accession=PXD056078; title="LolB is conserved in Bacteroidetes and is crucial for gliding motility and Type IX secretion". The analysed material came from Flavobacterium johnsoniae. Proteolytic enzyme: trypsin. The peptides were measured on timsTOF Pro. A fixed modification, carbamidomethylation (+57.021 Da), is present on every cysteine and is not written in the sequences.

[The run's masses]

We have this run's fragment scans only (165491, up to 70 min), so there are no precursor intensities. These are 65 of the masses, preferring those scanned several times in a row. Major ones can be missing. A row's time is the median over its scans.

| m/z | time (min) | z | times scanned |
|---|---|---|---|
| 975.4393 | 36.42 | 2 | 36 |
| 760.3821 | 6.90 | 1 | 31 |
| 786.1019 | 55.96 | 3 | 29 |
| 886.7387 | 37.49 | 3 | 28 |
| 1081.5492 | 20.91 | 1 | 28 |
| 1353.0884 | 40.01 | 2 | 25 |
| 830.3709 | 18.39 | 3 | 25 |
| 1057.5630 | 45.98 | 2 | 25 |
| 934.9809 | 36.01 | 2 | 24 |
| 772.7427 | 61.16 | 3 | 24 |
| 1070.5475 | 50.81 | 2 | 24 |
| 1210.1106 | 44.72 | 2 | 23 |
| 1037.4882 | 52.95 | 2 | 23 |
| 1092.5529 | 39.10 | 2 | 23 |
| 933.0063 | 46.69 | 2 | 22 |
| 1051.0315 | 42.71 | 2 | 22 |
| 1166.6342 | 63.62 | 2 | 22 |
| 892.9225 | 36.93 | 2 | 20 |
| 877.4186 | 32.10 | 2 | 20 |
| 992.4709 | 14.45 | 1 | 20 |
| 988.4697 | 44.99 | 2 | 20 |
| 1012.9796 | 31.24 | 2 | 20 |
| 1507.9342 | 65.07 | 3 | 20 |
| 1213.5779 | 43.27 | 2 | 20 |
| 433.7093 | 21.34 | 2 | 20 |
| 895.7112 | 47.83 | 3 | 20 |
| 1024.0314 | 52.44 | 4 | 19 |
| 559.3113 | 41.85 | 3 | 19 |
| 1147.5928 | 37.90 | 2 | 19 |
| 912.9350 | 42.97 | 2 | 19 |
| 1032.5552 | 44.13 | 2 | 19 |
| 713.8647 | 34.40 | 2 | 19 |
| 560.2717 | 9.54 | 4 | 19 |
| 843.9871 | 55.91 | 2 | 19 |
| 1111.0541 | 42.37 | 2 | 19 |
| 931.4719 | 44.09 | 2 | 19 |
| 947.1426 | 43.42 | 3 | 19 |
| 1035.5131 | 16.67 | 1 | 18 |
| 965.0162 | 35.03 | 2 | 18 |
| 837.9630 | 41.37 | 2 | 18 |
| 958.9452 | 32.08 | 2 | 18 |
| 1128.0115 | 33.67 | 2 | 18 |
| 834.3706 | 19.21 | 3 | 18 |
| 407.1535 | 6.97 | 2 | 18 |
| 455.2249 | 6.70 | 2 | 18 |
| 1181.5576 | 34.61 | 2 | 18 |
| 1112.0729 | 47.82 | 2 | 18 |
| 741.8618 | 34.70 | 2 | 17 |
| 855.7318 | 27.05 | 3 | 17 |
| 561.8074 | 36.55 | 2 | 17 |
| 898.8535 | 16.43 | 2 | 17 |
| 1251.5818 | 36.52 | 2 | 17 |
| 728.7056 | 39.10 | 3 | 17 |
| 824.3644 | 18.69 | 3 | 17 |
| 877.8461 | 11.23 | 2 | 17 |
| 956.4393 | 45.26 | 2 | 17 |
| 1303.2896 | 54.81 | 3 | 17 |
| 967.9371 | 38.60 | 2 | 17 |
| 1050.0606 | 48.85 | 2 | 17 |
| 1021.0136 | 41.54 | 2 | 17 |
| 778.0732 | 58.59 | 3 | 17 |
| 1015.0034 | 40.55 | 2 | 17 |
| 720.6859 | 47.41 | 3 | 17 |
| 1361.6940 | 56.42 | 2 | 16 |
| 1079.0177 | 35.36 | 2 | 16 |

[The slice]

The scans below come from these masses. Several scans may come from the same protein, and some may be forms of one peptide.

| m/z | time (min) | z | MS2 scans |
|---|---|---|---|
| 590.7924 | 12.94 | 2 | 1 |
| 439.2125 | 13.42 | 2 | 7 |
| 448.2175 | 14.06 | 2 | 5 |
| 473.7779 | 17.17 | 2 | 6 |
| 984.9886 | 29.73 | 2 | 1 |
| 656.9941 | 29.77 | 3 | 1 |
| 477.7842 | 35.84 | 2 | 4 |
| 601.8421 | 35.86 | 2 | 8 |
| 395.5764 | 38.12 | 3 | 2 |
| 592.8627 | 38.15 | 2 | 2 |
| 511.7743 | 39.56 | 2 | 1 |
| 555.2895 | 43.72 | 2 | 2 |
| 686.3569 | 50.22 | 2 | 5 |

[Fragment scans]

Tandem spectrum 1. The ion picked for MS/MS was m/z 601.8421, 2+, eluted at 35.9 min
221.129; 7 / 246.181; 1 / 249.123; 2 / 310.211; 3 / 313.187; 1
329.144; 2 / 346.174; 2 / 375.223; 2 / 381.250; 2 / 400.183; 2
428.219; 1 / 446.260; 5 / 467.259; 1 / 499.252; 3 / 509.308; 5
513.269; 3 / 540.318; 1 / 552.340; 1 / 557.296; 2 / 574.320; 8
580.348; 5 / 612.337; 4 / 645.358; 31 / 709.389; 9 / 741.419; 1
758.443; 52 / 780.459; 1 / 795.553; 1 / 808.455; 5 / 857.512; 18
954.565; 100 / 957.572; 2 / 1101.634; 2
Proposed peptides:
- TFPVIAQAEVK (99%)
Identified fragments:
* 221.129 = a2
* 246.181 = y2
* 249.123 = b2
* 310.211 = int. PVI
* 313.187 = int. IAQ
* 329.144 = int. QAE
* 346.174 = b3
* 375.223 = y3
* 381.250 = int. PVIA
* 400.183 = int. AQAE
* 446.260 = y4
* 509.308 = int. PVIAQ
* 540.318 = b5-H2O
* 557.296 = y5-NH3
* 574.320 = y5
* 580.348 = int. PVIAQA
* 645.358 = y6
* 741.419 = y7-NH3
* 758.443 = y7
* 857.512 = y8
* 954.565 = y9
* 1101.634 = y10

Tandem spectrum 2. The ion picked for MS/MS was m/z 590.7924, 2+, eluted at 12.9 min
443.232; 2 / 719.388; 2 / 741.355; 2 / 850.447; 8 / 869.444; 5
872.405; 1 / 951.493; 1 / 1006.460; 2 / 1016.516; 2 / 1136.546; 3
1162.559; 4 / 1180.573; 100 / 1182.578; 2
Proposed peptides:
- GTGDNYIRER (60%)
Identified fragments:
* 443.232 = y3-NH3
* 719.388 = y5-NH3
* 850.447 = y6
* 1006.460 = b9
* 1180.573 = parent

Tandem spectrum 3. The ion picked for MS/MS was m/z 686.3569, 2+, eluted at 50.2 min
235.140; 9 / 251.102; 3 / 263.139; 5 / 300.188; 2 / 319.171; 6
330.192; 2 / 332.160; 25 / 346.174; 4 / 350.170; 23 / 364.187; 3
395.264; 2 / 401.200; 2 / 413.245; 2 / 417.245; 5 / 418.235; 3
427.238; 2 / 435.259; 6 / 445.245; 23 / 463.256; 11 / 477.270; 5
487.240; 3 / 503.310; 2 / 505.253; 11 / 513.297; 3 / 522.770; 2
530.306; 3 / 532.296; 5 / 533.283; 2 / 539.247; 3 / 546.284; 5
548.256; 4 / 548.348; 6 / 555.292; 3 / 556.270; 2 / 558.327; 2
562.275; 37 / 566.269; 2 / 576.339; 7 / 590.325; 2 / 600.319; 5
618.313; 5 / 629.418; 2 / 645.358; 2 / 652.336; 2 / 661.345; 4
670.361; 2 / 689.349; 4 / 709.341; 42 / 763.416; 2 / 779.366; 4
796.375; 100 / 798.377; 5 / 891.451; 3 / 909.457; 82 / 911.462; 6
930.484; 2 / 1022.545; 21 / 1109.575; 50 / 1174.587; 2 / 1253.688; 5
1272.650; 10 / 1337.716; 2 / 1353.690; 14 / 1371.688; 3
Proposed peptides:
- VYSILSFGWSGR (99%)
Identified fragments:
* 251.102 = int. YS
* 263.139 = b2
* 319.171 = y3
* 332.160 = b3-H2O
* 346.174 = y6-H2O^2
* 350.170 = b3
* 364.187 = int. YSI
* 435.259 = a4
* 445.245 = b4-H2O
* 463.256 = b4
* 477.270 = int. YSIL
* 487.240 = y4-H2O
* 505.253 = y4
* 546.284 = y10-H2O^2
* 548.348 = a5
* 555.292 = y10^2
* 558.327 = b5-H2O
* 562.275 = y5
* 576.339 = b5
* 645.358 = b6-H2O
* 709.341 = y6
* 796.375 = y7
* 891.451 = y8-H2O
* 909.457 = y8
* 1022.545 = y9
* 1109.575 = y10
* 1272.650 = y11

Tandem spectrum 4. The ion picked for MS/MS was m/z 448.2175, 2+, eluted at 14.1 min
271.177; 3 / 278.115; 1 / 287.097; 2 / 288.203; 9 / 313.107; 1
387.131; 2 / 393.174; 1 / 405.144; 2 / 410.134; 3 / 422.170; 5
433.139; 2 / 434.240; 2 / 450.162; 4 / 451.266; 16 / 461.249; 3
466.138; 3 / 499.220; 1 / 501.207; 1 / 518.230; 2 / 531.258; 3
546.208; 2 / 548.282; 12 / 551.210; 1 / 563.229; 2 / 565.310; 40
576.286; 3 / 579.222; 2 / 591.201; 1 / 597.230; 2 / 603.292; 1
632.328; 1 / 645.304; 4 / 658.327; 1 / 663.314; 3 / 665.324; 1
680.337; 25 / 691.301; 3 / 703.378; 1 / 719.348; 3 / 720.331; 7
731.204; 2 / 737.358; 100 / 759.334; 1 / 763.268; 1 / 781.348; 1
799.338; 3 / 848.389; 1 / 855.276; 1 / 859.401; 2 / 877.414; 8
Proposed peptides:
- GTGDNYIR (99%)
Identified fragments:
* 271.177 = y2-NH3
* 278.115 = int. NY
* 287.097 = int. GDN
* 288.203 = y2
* 434.240 = y3-NH3
* 450.162 = int. GDNY
* 451.266 = y3
* 548.282 = y4-NH3
* 565.310 = y4
* 591.201 = b6-NH3
* 663.314 = y5-NH3
* 680.337 = y5
* 719.348 = y6-H2O
* 720.331 = y6-NH3
* 737.358 = y6

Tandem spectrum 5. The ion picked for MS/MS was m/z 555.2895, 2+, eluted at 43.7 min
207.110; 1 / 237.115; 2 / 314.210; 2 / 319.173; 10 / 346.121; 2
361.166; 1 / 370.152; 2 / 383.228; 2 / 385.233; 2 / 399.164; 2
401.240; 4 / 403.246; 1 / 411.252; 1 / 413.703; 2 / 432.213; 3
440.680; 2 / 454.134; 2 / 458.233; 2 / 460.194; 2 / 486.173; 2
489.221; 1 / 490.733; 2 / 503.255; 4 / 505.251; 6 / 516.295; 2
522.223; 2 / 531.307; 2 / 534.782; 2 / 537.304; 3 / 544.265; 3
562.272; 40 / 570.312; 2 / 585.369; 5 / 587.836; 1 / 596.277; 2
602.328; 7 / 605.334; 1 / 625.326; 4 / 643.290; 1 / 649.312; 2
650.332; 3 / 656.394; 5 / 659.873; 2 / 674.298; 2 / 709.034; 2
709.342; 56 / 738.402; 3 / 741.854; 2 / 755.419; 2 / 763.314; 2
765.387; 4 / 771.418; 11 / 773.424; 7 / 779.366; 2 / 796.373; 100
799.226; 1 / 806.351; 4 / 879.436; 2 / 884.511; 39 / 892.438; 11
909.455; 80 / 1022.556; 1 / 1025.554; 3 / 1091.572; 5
Relative to scan 3, this peptide measures about 262.13 Da lighter. Recurring here: scan 3's y3, y4, y5, y6, y7, y8 and y9. Moved by the same mass: scan 3's b5 to 314.210 (b3 here).
Proposed peptides:
- SILSFGWSGR (99%)
Identified fragments:
* 314.210 = b3
* 319.173 = y3
* 383.228 = b4-H2O
* 401.240 = b4
* 503.255 = y9-NH3^2
* 505.251 = y4
* 544.265 = y5-H2O
* 562.272 = y5
* 605.334 = b6
* 709.342 = y6
* 796.373 = y7
* 892.438 = y8-NH3
* 909.455 = y8
* 1022.556 = y9

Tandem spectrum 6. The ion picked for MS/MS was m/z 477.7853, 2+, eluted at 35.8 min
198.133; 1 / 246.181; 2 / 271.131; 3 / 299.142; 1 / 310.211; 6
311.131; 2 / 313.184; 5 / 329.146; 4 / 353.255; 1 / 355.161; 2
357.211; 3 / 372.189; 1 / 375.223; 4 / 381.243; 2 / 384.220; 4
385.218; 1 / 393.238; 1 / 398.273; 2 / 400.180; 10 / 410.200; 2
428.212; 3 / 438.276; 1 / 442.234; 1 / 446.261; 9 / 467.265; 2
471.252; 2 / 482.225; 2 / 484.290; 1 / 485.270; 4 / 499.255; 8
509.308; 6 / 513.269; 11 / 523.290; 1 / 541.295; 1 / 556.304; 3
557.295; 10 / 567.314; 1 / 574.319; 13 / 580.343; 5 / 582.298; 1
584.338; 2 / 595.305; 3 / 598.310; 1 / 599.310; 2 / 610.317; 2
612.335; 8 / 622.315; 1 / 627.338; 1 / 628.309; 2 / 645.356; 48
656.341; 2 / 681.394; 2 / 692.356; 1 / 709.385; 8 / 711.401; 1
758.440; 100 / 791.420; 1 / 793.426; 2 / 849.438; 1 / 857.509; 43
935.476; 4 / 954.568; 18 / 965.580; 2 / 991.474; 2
Relative to scan 1, this peptide measures about 248.11 Da lighter. The peaks in common include that scan's y2, y3, y4, y5, y6, y7 and y8.
Proposed peptides:
- PVIAQAEVK (99%)
Identified fragments:
* 246.181 = y2
* 310.211 = b3
* 313.184 = int. IAQ
* 329.146 = int. QAE
* 357.211 = y3-H2O
* 375.223 = y3
* 400.180 = int. AQAE
* 428.212 = int. QAEV
* 446.261 = y4
* 509.308 = b5
* 556.304 = y5-H2O
* 557.295 = y5-NH3
* 574.319 = y5
* 580.343 = b6
* 645.356 = y6
* 681.394 = a7
* 692.356 = b7-NH3
* 709.385 = b7
* 758.440 = y7
* 857.509 = y8

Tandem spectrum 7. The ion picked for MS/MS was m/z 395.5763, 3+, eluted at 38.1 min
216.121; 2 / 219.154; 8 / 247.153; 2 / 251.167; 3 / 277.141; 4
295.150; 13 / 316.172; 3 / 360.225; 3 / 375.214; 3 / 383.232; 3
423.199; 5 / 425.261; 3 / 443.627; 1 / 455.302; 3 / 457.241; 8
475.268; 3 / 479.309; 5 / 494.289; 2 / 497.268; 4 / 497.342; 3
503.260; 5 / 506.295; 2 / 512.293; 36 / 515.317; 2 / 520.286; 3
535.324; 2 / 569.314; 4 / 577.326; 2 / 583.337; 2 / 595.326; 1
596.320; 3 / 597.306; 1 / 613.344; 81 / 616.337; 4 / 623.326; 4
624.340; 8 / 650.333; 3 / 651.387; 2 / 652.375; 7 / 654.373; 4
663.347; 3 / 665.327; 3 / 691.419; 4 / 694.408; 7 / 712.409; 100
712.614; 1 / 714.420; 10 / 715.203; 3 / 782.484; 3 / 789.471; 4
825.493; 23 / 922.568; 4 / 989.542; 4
Proposed peptides:
- FVIIVTSLHR (99%)
Identified fragments:
* 295.150 = y2-NH3
* 360.225 = b3
* 425.261 = y3
* 455.302 = b4-H2O
* 512.293 = y4
* 595.326 = y5-H2O
* 596.320 = y5-NH3
* 613.344 = y5
* 712.409 = y6
* 825.493 = y7

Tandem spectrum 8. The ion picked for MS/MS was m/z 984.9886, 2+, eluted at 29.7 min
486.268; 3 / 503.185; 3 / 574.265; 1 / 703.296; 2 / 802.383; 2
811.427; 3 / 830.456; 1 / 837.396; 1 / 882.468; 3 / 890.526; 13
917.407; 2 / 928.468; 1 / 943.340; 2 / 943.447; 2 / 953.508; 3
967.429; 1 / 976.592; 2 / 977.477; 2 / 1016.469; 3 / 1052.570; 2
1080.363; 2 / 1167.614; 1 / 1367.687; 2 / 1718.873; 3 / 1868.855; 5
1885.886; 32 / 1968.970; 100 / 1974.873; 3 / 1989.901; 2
Proposed peptides:
- SYHDVTVDVAAPVEGPANK (90%)
Identified fragments:
* 486.268 = y5
* 503.185 = b4
* 703.296 = b6
* 802.383 = b7
* 811.427 = y8
* 882.468 = y9
* 917.407 = b8
* 953.508 = y10
* 1016.469 = b9
* 1052.570 = y11
* 1167.614 = y12
* 1718.873 = y17
* 1968.970 = parent

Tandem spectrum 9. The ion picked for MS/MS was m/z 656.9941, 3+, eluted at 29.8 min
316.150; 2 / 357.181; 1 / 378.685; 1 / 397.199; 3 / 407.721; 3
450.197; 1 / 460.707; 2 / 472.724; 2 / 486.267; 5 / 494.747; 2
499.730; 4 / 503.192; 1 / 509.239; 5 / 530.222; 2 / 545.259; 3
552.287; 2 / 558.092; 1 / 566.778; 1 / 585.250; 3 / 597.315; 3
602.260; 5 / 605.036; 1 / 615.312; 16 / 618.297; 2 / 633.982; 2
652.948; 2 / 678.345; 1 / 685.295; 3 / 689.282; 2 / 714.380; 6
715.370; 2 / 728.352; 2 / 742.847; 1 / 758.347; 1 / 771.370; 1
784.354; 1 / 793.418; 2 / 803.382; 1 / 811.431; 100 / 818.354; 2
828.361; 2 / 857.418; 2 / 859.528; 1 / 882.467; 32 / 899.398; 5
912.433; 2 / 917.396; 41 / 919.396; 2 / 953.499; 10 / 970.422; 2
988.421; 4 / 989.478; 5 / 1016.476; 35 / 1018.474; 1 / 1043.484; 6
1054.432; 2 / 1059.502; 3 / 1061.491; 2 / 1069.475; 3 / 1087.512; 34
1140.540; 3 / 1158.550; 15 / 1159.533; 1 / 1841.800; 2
Same neutral mass as scan 8, in a different charge state and at about the same time. The peaks in common include scan 8's b4, b8, b9, y5, y8, y9 and y10.
Proposed peptides:
- SYHDVTVDVAAPVEGPANK (99%)
Identified fragments:
* 316.150 = int. DVT
* 357.181 = int. DVAA
* 450.197 = b8-H2O^2
* 486.267 = y5
* 499.730 = b9-H2O^2
* 503.192 = b4
* 602.260 = b5
* 615.312 = y6
* 685.295 = b6-H2O
* 714.380 = y7
* 784.354 = b7-H2O
* 793.418 = y8-H2O
* 811.431 = y8
* 882.467 = y9
* 899.398 = b8-H2O
* 917.396 = b8
* 953.499 = y10
* 1016.476 = b9
* 1087.512 = b10
* 1140.540 = b11-H2O
* 1158.550 = b11

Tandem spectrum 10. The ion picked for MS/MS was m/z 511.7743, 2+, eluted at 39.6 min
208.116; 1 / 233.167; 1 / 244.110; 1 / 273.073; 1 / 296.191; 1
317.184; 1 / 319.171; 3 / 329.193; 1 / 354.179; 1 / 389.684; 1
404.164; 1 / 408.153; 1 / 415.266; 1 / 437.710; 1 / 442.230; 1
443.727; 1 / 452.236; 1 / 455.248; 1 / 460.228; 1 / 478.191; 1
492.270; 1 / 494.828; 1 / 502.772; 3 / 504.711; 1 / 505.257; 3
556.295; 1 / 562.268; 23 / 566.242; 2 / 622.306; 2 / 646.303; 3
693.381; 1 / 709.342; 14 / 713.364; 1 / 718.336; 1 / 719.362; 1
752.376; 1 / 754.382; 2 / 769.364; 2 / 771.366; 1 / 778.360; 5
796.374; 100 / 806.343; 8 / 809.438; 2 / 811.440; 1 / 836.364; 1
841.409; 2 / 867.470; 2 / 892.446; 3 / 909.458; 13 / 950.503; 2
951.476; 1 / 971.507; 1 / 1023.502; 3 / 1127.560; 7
Against scan 5, this peptide measures about 87.03 Da lighter. The peaks in common include scan 5's y3, y4, y5, y6, y7 and y8.
Proposed peptides:
- ILSFGWSGR (99%)
Identified fragments:
* 244.110 = int. GW
* 296.191 = b3-H2O
* 319.171 = y3
* 389.684 = y7-H2O^2
* 502.772 = parent-H2O^2
* 505.257 = y4
* 562.268 = y5
* 709.342 = y6
* 778.360 = y7-H2O
* 796.374 = y7
* 892.446 = y8-NH3
* 909.458 = y8

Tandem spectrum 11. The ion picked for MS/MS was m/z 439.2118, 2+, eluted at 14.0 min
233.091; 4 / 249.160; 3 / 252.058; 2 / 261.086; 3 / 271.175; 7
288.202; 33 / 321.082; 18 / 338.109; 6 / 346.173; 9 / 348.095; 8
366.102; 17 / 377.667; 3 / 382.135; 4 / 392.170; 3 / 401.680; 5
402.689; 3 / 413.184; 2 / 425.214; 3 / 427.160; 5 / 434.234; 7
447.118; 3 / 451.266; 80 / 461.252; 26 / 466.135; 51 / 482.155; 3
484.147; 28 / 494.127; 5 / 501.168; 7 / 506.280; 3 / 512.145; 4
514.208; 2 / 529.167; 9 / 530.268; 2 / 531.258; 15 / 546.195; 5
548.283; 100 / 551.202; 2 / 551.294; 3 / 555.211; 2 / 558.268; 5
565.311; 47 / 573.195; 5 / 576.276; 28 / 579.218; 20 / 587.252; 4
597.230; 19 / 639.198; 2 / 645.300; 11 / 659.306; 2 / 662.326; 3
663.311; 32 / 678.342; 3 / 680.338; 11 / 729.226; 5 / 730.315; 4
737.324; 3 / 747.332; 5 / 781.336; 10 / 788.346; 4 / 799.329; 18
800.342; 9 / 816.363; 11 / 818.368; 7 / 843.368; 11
Compared with scan 4, this peptide measures about 18.01 Da lighter. Recurring here: that scan's y2, y3, y4 and y5.
Proposed peptides:
- GT[Dehydrated]GDNYIR (80%)
- GTGD[Dehydrated]NYIR (5%)
Same sequence; the site is what is uncertain.
Identified fragments (first sequence):
* 271.175 = y2-NH3
* 288.202 = y2
* 427.160 = b5
* 434.234 = y3-NH3
* 451.266 = y3
* 548.283 = y4-NH3
* 565.311 = y4
* 573.195 = b6-NH3
* 662.326 = y5-H2O
* 663.311 = y5-NH3
* 680.338 = y5

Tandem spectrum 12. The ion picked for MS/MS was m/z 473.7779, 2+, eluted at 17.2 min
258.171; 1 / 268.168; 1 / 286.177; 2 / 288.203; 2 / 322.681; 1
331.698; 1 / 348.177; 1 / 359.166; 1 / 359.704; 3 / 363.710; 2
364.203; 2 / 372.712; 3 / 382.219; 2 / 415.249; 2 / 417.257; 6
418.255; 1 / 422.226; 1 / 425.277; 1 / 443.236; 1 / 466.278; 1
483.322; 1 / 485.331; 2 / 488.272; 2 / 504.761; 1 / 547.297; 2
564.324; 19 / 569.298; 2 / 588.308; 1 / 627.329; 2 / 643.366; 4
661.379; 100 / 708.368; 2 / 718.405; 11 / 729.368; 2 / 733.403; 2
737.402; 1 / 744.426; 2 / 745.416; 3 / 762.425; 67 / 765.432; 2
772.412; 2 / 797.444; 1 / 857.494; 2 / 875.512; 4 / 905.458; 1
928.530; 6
Proposed peptides:
- AITPFNKR (99%)
Identified fragments:
* 268.168 = b3-H2O
* 286.177 = b3
* 322.681 = y5-NH3^2
* 372.712 = y6-H2O^2
* 417.257 = y3
* 547.297 = y4-NH3
* 564.324 = y4
* 661.379 = y5
* 762.425 = y6
* 857.494 = y7-H2O
* 875.512 = y7

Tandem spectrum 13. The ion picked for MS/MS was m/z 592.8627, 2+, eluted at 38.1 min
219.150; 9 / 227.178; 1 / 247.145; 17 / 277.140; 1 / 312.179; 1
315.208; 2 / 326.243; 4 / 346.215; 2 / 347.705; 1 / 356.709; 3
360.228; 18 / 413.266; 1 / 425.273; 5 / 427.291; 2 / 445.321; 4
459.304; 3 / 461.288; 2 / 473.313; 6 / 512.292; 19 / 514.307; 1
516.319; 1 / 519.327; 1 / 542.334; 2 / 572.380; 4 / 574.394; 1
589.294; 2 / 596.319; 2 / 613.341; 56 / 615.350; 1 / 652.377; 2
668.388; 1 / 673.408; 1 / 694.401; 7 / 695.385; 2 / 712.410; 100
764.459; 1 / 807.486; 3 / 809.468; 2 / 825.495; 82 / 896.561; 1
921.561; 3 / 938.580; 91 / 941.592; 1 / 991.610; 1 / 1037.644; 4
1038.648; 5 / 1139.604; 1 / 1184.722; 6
The same neutral mass as scan 7, in a different charge state and at about the same time. Recurring here: scan 7's b3, y4, y5, y6 and y7.
Proposed peptides:
- FVIIVTSLHR (99%)
Identified fragments:
* 219.150 = a2
* 247.145 = b2
* 312.179 = y2
* 326.243 = int. VII
* 347.705 = y6-H2O^2
* 356.709 = y6^2
* 360.228 = b3
* 427.291 = int. IIVT
* 445.321 = a4
* 473.313 = b4
* 512.292 = y4
* 519.327 = y9^2
* 572.380 = b5
* 596.319 = y5-NH3
* 613.341 = y5
* 694.401 = y6-H2O
* 695.385 = y6-NH3
* 712.410 = y6
* 807.486 = y7-H2O
* 825.495 = y7
* 938.580 = y8
* 1037.644 = y9
* 1038.648 = y9 iso1
* 1184.722 = parent

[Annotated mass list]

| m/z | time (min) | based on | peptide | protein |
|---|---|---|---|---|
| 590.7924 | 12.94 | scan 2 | GTGDNYIRER (uncertain) | Quinol:cytochrome c oxidoreductase quinone-binding subunit 1 (A0A1M6RBZ0), if the peptide is right |
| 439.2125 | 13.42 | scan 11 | GT[Dehydrated]GDNYIR (site uncertain) | Quinol:cytochrome c oxidoreductase quinone-binding subunit 1 (A0A1M6RBZ0) |
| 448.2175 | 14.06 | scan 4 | GTGDNYIR | Quinol:cytochrome c oxidoreductase quinone-binding subunit 1 (A0A1M6RBZ0) |
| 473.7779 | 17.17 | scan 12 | AITPFNKR | Quinol:cytochrome c oxidoreductase quinone-binding subunit 1 (A0A1M6RBZ0) |
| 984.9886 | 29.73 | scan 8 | SYHDVTVDVAAPVEGPANK | Quinol:cytochrome c oxidoreductase quinone-binding subunit 1 (A0A1M6RBZ0) |
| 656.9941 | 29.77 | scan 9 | SYHDVTVDVAAPVEGPANK | Quinol:cytochrome c oxidoreductase quinone-binding subunit 1 (A0A1M6RBZ0) |
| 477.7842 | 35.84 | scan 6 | PVIAQAEVK | Quinol:cytochrome c oxidoreductase quinone-binding subunit 1 (A0A1M6RBZ0) |
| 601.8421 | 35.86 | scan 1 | TFPVIAQAEVK | Quinol:cytochrome c oxidoreductase quinone-binding subunit 1 (A0A1M6RBZ0) |
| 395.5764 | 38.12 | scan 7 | FVIIVTSLHR | Quinol:cytochrome c oxidoreductase quinone-binding subunit 1 (A0A1M6RBZ0) |
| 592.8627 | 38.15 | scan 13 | FVIIVTSLHR | Quinol:cytochrome c oxidoreductase quinone-binding subunit 1 (A0A1M6RBZ0) |
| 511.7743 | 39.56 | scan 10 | ILSFGWSGR | Quinol:cytochrome c oxidoreductase quinone-binding subunit 1 (A0A1M6RBZ0) |
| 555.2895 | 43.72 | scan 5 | SILSFGWSGR | Quinol:cytochrome c oxidoreductase quinone-binding subunit 1 (A0A1M6RBZ0) |
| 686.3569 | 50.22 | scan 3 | VYSILSFGWSGR | Quinol:cytochrome c oxidoreductase quinone-binding subunit 1 (A0A1M6RBZ0) |

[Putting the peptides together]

- Scans 1, 3, 4, 5, 6, 7, 8, 9, 10, 11, 12 and 13: 9 peptides of Quinol:cytochrome c oxidoreductase quinone-binding subunit 1 (SAMN05444388_101279, A0A1M6RBZ0). These scans cover residues 19-37, 194-213, 388-397, 434-444 and 449-456 of its 466 residues. Scan 2 may belong here too.